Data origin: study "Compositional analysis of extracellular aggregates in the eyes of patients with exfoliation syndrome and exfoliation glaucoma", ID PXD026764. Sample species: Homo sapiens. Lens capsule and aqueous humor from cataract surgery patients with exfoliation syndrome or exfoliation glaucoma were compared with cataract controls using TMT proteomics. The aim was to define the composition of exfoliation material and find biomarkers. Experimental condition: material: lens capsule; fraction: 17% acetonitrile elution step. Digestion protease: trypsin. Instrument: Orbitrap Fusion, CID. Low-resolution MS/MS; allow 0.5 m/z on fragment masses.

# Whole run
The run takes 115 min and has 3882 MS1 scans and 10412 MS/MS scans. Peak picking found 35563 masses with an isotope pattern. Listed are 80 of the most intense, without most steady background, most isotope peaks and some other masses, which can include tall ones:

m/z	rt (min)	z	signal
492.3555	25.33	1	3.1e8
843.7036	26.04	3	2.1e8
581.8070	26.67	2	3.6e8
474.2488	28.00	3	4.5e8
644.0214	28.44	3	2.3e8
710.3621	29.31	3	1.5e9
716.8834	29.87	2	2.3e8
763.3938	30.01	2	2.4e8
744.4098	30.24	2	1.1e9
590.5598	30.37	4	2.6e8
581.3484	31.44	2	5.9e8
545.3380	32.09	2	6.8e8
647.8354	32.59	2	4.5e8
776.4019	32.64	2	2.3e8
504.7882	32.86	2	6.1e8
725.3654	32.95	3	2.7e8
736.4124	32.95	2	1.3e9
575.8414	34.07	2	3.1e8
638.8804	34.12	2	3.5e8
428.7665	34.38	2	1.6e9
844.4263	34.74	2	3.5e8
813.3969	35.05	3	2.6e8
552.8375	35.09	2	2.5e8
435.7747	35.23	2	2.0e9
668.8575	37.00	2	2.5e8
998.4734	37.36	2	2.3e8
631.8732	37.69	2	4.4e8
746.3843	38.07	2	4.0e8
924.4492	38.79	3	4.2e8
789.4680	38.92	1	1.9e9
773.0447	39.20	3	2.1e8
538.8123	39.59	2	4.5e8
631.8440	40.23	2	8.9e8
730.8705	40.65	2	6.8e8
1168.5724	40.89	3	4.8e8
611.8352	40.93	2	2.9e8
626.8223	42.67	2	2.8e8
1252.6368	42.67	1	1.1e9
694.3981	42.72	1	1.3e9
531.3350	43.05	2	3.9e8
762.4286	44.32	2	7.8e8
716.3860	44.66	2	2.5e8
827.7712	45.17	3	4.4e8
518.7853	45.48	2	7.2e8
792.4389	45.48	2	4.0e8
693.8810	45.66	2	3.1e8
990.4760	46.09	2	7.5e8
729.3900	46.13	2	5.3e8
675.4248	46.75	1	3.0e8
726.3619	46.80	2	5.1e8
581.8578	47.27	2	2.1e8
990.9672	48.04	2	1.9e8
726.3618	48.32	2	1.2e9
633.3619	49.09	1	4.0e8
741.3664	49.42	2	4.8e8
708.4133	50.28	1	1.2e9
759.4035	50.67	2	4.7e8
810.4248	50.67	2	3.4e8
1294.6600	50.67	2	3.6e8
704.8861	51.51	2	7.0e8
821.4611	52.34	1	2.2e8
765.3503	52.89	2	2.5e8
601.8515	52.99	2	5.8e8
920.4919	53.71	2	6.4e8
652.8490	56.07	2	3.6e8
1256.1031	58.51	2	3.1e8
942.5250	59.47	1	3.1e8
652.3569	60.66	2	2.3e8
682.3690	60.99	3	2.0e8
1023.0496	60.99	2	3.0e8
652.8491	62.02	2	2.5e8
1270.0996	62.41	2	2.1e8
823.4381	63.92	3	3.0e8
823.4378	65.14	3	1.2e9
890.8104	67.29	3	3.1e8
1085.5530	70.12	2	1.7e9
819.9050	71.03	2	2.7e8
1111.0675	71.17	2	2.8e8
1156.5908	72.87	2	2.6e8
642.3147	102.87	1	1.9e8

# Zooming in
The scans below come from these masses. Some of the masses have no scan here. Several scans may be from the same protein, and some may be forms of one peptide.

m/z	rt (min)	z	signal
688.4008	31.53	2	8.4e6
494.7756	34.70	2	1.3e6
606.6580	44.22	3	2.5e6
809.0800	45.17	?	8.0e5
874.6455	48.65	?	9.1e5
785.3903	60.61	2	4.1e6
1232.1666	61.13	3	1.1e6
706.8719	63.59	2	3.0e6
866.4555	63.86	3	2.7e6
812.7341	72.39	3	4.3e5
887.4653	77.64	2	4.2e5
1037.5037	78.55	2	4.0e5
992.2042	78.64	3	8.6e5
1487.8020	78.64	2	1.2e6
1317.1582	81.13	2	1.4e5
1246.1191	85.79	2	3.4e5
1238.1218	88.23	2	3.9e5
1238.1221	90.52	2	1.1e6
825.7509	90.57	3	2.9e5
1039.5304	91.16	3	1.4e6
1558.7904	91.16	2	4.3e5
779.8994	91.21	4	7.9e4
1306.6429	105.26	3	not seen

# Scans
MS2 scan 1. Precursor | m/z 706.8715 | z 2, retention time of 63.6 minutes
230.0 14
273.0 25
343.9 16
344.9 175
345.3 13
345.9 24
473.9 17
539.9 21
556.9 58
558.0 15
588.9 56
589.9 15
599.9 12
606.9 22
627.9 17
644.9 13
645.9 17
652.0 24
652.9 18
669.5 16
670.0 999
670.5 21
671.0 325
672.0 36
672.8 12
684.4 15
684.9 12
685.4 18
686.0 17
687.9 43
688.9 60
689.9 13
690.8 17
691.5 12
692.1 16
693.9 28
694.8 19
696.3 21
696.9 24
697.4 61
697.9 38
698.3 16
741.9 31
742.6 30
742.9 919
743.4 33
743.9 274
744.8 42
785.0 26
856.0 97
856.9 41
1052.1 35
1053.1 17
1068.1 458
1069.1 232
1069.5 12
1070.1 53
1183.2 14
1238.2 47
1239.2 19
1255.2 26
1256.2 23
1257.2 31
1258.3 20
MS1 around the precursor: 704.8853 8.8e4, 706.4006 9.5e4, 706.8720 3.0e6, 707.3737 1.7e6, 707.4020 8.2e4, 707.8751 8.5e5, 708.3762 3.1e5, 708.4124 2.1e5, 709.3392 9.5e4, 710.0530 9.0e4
Ion assignments: 670.0 y6, 742.9 b4, 1068.1 y9, 1069.1 y9 13C, 344.9 b1, 856.0 b5, 697.4 prec-H2O^2, 556.9 y5, 1238.2 b9, 856.9 b5 13C, 1052.1 b7, 785.0 y7, 652.0 y6-H2O, 539.9 y5-NH3, 1239.2 b9 13C, 1053.1 b7 13C, 558.0 y5 13C
Candidates: {"[+229.1629]-DPWDLPVGQ[+0.9840]R": "25%"}
From: Carbohydrate sulfotransferase 14 (CHST14, Q8NCH0), if the peptide is right

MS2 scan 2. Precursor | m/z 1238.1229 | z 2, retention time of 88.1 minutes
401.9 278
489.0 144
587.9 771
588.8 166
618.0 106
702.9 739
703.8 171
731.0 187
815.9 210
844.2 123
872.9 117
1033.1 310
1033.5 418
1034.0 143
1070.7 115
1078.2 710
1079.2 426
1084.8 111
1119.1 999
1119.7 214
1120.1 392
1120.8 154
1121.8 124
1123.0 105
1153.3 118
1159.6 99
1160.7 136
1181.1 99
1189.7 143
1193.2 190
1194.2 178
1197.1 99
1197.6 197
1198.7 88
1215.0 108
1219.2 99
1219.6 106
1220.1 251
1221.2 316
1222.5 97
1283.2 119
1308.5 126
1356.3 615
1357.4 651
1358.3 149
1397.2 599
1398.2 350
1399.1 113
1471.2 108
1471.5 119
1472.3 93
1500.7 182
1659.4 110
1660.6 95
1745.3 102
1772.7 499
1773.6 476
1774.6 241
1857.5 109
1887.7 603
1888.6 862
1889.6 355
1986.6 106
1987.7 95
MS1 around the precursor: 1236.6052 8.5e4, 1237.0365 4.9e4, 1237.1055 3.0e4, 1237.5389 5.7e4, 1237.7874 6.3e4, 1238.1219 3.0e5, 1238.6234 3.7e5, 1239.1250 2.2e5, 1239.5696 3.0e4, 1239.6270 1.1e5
Ion assignments: 1119.1 b9, 1888.6 y14 13C, 587.9 b4, 702.9 b5, 1078.2 y7, 1357.4 y9 13C, 1356.3 y9, 1887.7 y14, 1397.2 b11, 1772.7 y13, 1773.6 y13 13C, 1079.2 y7 13C, 1398.2 b11 13C, 401.9 b2, 815.9 b6, 1193.2 y8, 1194.2 y8 13C, 703.8 b5 13C, 588.8 b4 13C, 489.0 y2, 844.2 y5, 1471.5 y10, 1659.4 y12, 1857.5 b15, 1986.6 b16, 618.0 y3, 1987.7 b16 13C, 1660.6 y12 13C
Candidates: {"[+229.1629]-GN[+0.9840]AN[+0.9840]DIGMDYDYALLELK[+229.1629]": "95%"}
From: Serine protease 23 (PRSS23, O95084)

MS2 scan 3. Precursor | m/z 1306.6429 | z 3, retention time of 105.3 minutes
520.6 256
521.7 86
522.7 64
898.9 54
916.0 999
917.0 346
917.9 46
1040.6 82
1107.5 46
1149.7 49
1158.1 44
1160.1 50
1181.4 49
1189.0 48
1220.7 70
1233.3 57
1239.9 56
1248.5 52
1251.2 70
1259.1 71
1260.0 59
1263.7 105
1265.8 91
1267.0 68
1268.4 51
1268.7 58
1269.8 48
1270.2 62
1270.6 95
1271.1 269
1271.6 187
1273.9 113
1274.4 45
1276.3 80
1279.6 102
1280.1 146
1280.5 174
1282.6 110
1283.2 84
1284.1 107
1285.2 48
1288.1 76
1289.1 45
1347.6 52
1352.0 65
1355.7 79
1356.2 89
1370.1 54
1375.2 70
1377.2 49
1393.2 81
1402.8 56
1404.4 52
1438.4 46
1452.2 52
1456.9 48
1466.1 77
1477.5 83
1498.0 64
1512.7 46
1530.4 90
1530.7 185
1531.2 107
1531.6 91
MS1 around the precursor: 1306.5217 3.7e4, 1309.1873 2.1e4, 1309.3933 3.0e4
Ion assignments: none
Candidates: no reliable match

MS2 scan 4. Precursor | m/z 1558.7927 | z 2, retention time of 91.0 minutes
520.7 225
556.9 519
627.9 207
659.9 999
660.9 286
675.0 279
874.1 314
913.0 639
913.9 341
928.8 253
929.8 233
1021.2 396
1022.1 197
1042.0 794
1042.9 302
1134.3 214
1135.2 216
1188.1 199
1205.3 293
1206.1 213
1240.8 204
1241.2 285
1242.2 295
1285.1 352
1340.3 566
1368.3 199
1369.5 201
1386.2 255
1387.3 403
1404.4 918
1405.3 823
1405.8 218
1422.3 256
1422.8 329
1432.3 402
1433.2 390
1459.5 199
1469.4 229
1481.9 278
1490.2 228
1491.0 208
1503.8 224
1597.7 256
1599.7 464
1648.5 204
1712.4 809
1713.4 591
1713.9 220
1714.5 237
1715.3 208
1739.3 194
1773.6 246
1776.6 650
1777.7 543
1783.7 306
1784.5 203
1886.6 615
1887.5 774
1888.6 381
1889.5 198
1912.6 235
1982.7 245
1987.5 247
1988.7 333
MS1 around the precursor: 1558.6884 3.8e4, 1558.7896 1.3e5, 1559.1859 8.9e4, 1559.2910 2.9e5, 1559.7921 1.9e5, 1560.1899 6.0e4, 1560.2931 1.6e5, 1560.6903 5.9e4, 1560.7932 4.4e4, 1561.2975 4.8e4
Ion assignments: 1404.4 y11, 1405.3 y11 13C, 1712.4 b14, 1042.0 b8, 1776.6 y14, 913.0 b7, 1713.4 b14 13C, 1340.3 b11, 1777.7 y14 13C, 556.9 b3, 1021.2 y7, 913.9 b7 13C, 874.1 y6, 1783.7 b15, 1042.9 b8 13C, 1205.3 y9, 1241.2 b10, 675.0 y4, 1982.7 b17, 1469.4 b12, 1134.3 y8, 1206.1 y9 13C, 627.9 b4, 1784.5 b15 13C, 1022.1 y7 13C
Candidates: {"[+229.1629]-DPDAGIDEAQVEQDAQALFQAGELK[+229.1629]": "99%"}
From: Annexin A5 (ANXA5, P08758)

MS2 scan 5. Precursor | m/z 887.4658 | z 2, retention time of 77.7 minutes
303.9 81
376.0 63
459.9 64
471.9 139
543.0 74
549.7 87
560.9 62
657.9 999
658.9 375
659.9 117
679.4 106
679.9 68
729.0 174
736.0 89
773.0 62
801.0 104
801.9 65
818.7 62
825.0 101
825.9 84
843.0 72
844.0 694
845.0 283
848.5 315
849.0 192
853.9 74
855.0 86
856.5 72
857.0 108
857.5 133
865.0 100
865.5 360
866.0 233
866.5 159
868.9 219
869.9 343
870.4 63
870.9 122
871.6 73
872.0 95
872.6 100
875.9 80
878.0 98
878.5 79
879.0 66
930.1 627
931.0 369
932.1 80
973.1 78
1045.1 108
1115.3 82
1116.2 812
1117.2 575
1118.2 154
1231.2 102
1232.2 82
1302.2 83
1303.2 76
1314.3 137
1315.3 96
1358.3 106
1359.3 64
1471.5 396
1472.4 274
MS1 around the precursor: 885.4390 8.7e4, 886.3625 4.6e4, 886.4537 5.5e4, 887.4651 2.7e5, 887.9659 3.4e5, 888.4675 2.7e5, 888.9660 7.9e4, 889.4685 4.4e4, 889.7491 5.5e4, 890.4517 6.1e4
Ion assignments: 657.9 b4, 1116.2 y9, 844.0 b6, 930.1 y7, 1117.2 y9 13C, 658.9 b4 13C, 931.0 y7 13C, 845.0 b6 13C, 729.0 b5, 471.9 b2, 1314.3 b10, 1045.1 y8, 801.0 y6, 1231.2 y10, 878.0 prec-H2O^2, 1315.3 b10 13C, 1302.2 y11, 1232.2 y10 13C, 973.1 b7, 1303.2 y11 13C, 543.0 b3, 801.9 y6 13C, 459.9 y3
Candidates: {"[+229.1629]-LEADAN[+0.9840]Q[+0.9840]VLEWVR": "90%"}
From: Carbohydrate sulfotransferase 14 (CHST14, Q8NCH0)

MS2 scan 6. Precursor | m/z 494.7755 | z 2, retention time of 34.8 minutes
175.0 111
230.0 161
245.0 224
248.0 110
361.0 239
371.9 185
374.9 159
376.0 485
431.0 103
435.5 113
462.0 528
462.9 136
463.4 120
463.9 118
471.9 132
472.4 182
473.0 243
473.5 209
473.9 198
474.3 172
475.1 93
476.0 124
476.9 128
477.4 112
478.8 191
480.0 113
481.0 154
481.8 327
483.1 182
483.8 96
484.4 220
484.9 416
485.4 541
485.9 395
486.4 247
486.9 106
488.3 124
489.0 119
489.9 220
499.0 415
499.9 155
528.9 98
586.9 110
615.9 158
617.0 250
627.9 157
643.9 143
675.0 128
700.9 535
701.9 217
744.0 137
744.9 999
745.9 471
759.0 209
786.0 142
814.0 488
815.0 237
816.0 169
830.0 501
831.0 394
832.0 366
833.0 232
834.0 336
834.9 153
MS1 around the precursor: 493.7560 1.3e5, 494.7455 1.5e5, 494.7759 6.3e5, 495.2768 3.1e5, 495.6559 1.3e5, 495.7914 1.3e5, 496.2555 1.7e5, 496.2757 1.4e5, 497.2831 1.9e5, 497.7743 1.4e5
Ion assignments: 485.4 prec-H2O^2, 700.9 b5, 462.0 a2, 814.0 b6, 499.0 y5, 361.0 b1, 815.0 b6 13C, 489.9 b2, 701.9 b5 13C, 627.9 y6, 499.9 y5 13C, 643.9 b4, 471.9 b2-H2O, 175.0 y1, 586.9 b3
Candidates: {"[+229.1629]-MEPGGLR": "95%"}
From: F-box only protein 50 (NCCRP1, Q6ZVX7)

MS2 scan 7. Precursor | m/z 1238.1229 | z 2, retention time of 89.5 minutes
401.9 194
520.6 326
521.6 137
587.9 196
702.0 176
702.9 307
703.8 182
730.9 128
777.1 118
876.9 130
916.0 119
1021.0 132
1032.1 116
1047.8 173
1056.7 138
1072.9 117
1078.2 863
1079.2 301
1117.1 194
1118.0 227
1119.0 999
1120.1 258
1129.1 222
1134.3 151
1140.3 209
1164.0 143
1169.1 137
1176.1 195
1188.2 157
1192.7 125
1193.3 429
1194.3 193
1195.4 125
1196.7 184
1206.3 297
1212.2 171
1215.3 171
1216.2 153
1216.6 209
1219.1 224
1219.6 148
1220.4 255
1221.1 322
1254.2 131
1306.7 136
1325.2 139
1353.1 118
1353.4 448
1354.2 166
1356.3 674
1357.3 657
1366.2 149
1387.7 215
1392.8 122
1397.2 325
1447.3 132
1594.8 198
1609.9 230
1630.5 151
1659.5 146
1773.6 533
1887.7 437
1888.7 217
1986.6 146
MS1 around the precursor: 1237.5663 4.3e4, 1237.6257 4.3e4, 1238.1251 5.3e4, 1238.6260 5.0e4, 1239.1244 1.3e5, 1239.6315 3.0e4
Same precursor as scan 2. The peaks in common include scan 2's b9, b11, b16, y7, y8, y9, y12 and y14.
Ion assignments: 1119.0 b9, 1078.2 y7, 1356.3 y9, 1357.3 y9 13C, 1887.7 y14, 1193.3 y8, 1397.2 b11, 702.9 b5, 1079.2 y7 13C, 1120.1 b9 13C, 1888.7 y14 13C, 587.9 b4, 401.9 b2, 1194.3 y8 13C, 703.8 b5 13C, 1659.5 y12, 1986.6 b16, 1254.2 a10
Candidates: {"[+229.1629]-GN[+0.9840]AN[+0.9840]DIGMDYDYALLELK[+229.1629]": "90%"}
From: Serine protease 23 (PRSS23, O95084)

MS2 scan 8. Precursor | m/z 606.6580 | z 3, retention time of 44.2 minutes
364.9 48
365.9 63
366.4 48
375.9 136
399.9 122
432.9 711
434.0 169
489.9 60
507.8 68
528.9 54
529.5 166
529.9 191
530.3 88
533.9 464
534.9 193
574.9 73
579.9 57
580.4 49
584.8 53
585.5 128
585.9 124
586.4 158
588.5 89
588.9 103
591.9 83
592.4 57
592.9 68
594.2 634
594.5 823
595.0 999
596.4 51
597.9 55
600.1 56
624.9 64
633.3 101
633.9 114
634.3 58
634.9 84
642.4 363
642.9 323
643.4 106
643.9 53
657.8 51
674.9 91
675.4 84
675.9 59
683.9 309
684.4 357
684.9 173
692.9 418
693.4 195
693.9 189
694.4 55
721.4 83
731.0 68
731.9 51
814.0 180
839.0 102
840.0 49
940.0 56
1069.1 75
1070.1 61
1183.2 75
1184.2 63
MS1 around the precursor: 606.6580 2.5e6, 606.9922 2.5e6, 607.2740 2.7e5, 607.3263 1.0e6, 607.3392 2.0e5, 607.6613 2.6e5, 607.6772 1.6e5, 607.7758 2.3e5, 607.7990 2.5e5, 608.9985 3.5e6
Ion assignments: 432.9 y2, 533.9 y3, 692.9 b12^2, 642.4 b11^2, 434.0 y2 13C, 375.9 y1, 839.0 b7, 591.9 b10^2, 721.4 b13^2, 1069.1 b9, 1183.2 b10, 1184.2 b10 13C, 1070.1 b9 13C, 940.0 b8, 840.0 b7 13C
Candidates: {"VLHFDQVTENTTGK[+229.1629]": "95%"}
From: Serpin B3 (SERPINB3, P29508)

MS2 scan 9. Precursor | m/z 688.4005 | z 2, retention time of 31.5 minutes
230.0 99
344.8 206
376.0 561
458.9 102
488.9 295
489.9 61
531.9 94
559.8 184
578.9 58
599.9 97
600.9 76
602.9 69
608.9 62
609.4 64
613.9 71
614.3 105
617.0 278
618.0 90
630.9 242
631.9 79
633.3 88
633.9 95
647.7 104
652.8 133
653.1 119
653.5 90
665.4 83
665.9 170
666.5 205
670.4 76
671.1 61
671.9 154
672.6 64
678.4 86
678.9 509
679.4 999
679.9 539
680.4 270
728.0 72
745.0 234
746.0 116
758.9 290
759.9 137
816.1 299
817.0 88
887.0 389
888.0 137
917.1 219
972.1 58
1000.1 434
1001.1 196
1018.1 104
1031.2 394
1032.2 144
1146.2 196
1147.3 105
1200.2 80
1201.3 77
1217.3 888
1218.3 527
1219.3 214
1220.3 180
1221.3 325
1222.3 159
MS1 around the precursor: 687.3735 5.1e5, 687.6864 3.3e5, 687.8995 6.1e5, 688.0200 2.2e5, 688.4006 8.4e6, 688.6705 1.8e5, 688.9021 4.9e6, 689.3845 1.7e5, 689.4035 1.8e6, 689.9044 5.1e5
Ion assignments: 679.4 prec-H2O^2, 376.0 y1, 679.9 prec-NH3^2, 1000.1 b7, 1031.2 y7, 887.0 b6, 816.1 y5, 488.9 y2, 758.9 b5, 617.0 y3, 630.9 b4, 917.1 y6, 344.8 b1, 1001.1 b7 13C, 559.8 b3, 1032.2 y7 13C, 759.9 b5 13C, 888.0 b6 13C, 458.9 b2, 599.9 y3-NH3, 531.9 a3, 618.0 y3 13C, 817.0 y5 13C, 631.9 b4 13C, 728.0 y4-NH3, 613.9 b4-NH3, 602.9 a4, 489.9 y2 13C, 972.1 a7
Candidates: {"[+229.1629]-DNTAQQIK[+229.1629]": "95%"}
From: Serpin B3 (SERPINB3, P29508)

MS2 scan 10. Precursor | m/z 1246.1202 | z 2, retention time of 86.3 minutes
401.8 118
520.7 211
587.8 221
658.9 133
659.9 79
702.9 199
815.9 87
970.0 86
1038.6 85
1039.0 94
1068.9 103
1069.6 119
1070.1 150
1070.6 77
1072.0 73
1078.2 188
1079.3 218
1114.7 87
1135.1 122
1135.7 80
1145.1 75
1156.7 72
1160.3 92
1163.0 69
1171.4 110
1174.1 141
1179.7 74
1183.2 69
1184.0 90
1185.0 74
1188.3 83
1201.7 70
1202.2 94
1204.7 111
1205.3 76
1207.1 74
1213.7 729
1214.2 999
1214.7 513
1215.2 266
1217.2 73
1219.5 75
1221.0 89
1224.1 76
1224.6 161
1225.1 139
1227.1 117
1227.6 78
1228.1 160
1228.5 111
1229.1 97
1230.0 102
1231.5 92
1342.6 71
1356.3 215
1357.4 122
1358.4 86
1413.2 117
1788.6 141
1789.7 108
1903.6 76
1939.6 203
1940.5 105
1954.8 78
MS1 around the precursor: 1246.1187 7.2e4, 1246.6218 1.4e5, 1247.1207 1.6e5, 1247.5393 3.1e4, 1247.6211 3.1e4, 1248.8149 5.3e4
Ion assignments: none
Candidates: no confident match

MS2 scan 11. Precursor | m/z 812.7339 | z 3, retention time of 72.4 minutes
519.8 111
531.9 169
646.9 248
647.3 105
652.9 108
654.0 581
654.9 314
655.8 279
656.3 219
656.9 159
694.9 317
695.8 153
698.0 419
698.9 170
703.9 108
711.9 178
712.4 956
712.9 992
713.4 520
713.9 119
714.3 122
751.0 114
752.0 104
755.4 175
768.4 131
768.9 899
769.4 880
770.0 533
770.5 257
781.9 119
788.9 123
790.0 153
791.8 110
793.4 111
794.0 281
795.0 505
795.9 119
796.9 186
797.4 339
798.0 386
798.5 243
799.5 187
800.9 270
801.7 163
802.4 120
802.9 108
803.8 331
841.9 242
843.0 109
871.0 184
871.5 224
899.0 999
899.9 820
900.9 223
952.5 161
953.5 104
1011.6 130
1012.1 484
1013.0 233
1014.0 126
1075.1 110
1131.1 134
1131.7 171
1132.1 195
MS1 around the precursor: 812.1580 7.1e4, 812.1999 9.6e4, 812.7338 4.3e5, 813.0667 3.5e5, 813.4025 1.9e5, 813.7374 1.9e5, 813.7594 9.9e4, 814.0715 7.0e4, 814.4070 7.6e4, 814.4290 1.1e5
Ion assignments: 899.0 y7, 712.9 b11^2, 768.9 b12^2, 1012.1 y8, 798.0 b13^2, 694.9 y5, 841.9 y6, 1013.0 y8 13C, 656.3 b10^2, 871.0 b14^2, 531.9 y4, 952.5 b15^2, 695.8 y5 13C, 1131.1 b18^2, 843.0 y6 13C
Candidates: {"[+229.1629]-VHEEEDAGSQLIGFYDEIR": "99%"}
From: Inter-alpha-trypsin inhibitor heavy chain H5 (ITIH5, Q86UX2)

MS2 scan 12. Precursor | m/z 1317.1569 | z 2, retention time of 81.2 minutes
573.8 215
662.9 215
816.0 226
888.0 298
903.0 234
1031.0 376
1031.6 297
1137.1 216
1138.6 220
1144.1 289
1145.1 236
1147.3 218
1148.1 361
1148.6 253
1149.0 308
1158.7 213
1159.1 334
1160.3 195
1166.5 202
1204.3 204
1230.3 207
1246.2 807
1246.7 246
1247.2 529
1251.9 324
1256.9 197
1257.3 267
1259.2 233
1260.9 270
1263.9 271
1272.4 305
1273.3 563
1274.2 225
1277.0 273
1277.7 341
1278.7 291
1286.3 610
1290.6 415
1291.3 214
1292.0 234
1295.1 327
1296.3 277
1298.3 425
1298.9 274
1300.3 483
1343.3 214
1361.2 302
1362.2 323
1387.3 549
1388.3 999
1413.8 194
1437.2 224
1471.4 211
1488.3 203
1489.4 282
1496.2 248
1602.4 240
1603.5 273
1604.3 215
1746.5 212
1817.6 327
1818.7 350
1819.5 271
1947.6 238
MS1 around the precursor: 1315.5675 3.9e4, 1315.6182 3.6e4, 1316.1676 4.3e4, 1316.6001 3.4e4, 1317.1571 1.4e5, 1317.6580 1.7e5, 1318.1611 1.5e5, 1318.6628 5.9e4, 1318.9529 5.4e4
Ion assignments: 1246.2 y10, 1387.3 b11, 1031.0 b8, 1818.7 y15 13C, 1817.6 y15, 1272.4 b10, 888.0 y7, 1144.1 b9, 1489.4 y12, 1603.5 y13 13C, 1602.4 y13, 903.0 b7, 816.0 b6, 573.8 b4, 1343.3 y11-H2O, 1471.4 b12-NH3 or y12-H2O, 1488.3 b12
Candidates: {"[+229.1629]-DAASLESQLQDTQELLQEETR": "40%"}
From: Myosin-10 (MYH10, P35580), if the peptide is right

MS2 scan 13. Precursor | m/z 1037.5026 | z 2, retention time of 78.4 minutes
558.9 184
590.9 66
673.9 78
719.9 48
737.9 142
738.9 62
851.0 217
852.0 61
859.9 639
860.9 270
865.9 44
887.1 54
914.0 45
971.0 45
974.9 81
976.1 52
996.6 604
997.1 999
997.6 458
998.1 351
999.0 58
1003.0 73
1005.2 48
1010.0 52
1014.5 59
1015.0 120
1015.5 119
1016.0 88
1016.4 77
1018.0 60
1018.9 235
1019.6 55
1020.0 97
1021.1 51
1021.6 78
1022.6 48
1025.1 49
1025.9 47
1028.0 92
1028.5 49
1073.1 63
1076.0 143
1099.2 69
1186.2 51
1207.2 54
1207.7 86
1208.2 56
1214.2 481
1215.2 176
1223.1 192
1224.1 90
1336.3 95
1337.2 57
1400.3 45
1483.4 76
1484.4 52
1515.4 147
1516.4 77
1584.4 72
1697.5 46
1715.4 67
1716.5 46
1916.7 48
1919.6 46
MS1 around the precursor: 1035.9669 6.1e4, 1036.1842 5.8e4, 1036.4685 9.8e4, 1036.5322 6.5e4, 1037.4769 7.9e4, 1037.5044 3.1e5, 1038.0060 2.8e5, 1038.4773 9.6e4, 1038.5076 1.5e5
Ion assignments: 859.9 y8, 1214.2 b8, 860.9 y8 13C, 851.0 b5, 1223.1 y11, 558.9 y5, 1215.2 b8 13C, 1515.4 b11, 1076.0 y10, 737.9 b4, 1336.3 y12, 1028.0 prec-H2O^2, 1224.1 y11 13C, 673.9 y6, 1516.4 b11 13C, 1483.4 y13, 1584.4 y14, 1099.2 b7, 590.9 b3, 738.9 b4 13C, 852.0 b5 13C, 1337.2 y12 13C, 1484.4 y13 13C, 1186.2 a8, 719.9 b4-H2O, 1400.3 b10
Candidates: {"[+229.1629]-EMTFIFTDGEDEALAR": "99%"}
From: Beta-1,3-N-acetylglucosaminyltransferase lunatic fringe (LFNG, Q8NES3)

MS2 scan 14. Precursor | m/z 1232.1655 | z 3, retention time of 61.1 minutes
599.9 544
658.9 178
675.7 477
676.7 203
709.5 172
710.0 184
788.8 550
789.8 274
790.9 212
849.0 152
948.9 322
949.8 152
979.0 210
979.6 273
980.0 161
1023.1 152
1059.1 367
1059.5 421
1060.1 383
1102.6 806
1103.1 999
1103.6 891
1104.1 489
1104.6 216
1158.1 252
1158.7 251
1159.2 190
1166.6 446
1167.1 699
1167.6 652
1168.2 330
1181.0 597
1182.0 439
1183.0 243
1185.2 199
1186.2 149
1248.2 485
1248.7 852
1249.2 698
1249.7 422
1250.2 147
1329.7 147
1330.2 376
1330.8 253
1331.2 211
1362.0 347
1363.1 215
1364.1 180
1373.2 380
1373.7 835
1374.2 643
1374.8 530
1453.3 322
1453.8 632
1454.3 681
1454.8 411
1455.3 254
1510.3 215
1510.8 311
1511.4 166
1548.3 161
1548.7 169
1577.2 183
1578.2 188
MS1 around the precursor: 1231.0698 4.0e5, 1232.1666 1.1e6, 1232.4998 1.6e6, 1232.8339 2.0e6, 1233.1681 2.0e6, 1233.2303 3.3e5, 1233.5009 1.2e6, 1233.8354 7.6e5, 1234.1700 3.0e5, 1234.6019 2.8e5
Ion assignments: none
Candidates: unidentified

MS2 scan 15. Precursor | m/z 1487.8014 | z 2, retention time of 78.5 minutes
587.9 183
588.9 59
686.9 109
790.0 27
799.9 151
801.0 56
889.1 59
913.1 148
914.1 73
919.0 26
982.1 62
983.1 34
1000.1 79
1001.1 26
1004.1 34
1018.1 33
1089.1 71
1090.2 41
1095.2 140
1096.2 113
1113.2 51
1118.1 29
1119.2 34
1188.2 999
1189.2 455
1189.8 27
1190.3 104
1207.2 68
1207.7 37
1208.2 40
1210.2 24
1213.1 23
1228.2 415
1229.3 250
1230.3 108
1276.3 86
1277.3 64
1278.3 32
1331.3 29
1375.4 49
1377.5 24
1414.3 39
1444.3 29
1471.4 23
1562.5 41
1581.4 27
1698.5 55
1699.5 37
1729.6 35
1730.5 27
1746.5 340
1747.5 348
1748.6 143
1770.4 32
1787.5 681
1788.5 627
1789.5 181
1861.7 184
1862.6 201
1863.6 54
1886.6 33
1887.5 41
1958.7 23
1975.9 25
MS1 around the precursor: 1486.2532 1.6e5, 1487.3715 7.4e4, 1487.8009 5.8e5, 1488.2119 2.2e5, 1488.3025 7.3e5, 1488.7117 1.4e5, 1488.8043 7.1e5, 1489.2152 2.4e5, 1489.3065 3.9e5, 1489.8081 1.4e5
Ion assignments: 1228.2 b9, 1747.5 y15 13C, 1746.5 y15, 1229.3 b9 13C, 1862.6 y16 13C, 1861.7 y16, 913.1 b6, 1095.2 b8-H2O, 686.9 b4, 1276.3 y10, 1000.1 b7, 914.1 b6 13C, 1277.3 y10 13C, 982.1 b7-H2O, 889.1 y6, 1698.5 b14, 1113.2 b8, 1375.4 y11, 1699.5 b14 13C, 1729.6 y15-NH3, 1004.1 y7, 1581.4 b13-H2O, 1730.5 y15-NH3 13C, 790.0 y5, 1001.1 b7 13C, 1210.2 b9-H2O
Candidates: {"[+229.1629]-ENDVIISIN[+0.9840]GQSVVSANDVSDVIK[+229.1629]": "90%"}
From: Serine protease HTRA1 (HTRA1, Q92743)

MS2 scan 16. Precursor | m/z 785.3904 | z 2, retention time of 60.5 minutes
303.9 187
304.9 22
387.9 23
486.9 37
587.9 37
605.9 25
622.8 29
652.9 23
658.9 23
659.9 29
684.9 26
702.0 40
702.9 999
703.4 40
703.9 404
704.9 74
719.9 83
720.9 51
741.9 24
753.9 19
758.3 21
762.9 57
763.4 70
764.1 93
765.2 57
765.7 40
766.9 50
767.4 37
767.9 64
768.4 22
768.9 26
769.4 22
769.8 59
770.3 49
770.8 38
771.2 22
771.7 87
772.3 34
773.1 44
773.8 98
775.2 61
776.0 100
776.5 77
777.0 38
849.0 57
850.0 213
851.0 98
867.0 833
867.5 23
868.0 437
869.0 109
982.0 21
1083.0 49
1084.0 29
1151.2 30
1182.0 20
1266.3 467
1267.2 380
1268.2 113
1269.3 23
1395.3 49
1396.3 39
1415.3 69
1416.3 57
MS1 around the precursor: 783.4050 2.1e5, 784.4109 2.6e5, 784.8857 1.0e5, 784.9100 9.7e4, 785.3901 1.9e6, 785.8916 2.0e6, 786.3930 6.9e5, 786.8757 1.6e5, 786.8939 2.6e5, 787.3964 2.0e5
Ion assignments: 702.9 b5, 867.0 y7, 1266.3 b10, 1267.2 b10 13C, 850.0 b6 or y7-NH3, 303.9 y2, 776.0 prec-H2O^2, 719.9 y6, 849.0 y7-H2O, 720.9 y6 13C, 1395.3 b11, 1083.0 y9, 702.0 y6-H2O, 1396.3 b11 13C, 486.9 b3, 587.9 b4, 1151.2 b9, 622.8 y5, 1084.0 y9 13C, 684.9 b5-H2O, 605.9 y5-NH3, 387.9 b2, 982.0 y8
Candidates: {"[+229.1629]-GTVTDFPGFDER": "99%"}
From: Annexin A5 (ANXA5, P08758)

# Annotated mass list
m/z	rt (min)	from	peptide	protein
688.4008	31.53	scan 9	[+229.1629]-DNTAQQIK[+229.1629]	SERPINB3
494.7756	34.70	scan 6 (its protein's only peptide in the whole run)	[+229.1629]-MEPGGLR	NCCRP1 (rests on one peptide)
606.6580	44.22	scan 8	VLHFDQVTENTTGK[+229.1629]	SERPINB3
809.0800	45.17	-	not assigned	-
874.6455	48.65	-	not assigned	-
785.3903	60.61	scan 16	[+229.1629]-GTVTDFPGFDER	ANXA5
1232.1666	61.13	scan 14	not assigned	-
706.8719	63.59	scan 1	[+229.1629]-DPWDLPVGQ[+0.9840]R (only a guess)	CHST14, if the peptide is right
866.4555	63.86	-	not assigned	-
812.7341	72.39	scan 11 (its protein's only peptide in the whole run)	[+229.1629]-VHEEEDAGSQLIGFYDEIR	ITIH5 (rests on one peptide)
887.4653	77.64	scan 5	[+229.1629]-LEADAN[+0.9840]Q[+0.9840]VLEWVR	CHST14
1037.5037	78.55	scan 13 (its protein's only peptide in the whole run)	[+229.1629]-EMTFIFTDGEDEALAR	LFNG (rests on one peptide)
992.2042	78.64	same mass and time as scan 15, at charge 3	[+229.1629]-ENDVIISIN[+0.9840]GQSVVSANDVSDVIK[+229.1629]	HTRA1
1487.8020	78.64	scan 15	[+229.1629]-ENDVIISIN[+0.9840]GQSVVSANDVSDVIK[+229.1629]	HTRA1
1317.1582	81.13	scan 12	[+229.1629]-DAASLESQLQDTQELLQEETR (only a guess)	MYH10, if the peptide is right
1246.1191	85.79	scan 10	not assigned	-
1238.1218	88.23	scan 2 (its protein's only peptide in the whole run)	[+229.1629]-GN[+0.9840]AN[+0.9840]DIGMDYDYALLELK[+229.1629]	PRSS23 (rests on one peptide)
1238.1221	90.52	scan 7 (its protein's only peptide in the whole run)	[+229.1629]-GN[+0.9840]AN[+0.9840]DIGMDYDYALLELK[+229.1629]	PRSS23 (rests on one peptide)
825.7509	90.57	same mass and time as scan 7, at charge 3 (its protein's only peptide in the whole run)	[+229.1629]-GN[+0.9840]AN[+0.9840]DIGMDYDYALLELK[+229.1629]	PRSS23 (rests on one peptide)
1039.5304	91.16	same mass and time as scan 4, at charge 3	[+229.1629]-DPDAGIDEAQVEQDAQALFQAGELK[+229.1629]	ANXA5
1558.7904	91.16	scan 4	[+229.1629]-DPDAGIDEAQVEQDAQALFQAGELK[+229.1629]	ANXA5
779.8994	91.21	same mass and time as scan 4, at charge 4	[+229.1629]-DPDAGIDEAQVEQDAQALFQAGELK[+229.1629]	ANXA5
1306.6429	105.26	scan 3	not assigned	-

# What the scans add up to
- Scans 4 and 16: 2 peptides of Annexin A5 (ANXA5, P08758). These scans cover residues 7-18 and 162-186 of its 320 residues.
- Scans 8 and 9: 2 peptides of Serpin B3 (SERPINB3, P29508). These scans cover residues 47-54 and 56-69 of its 390 residues.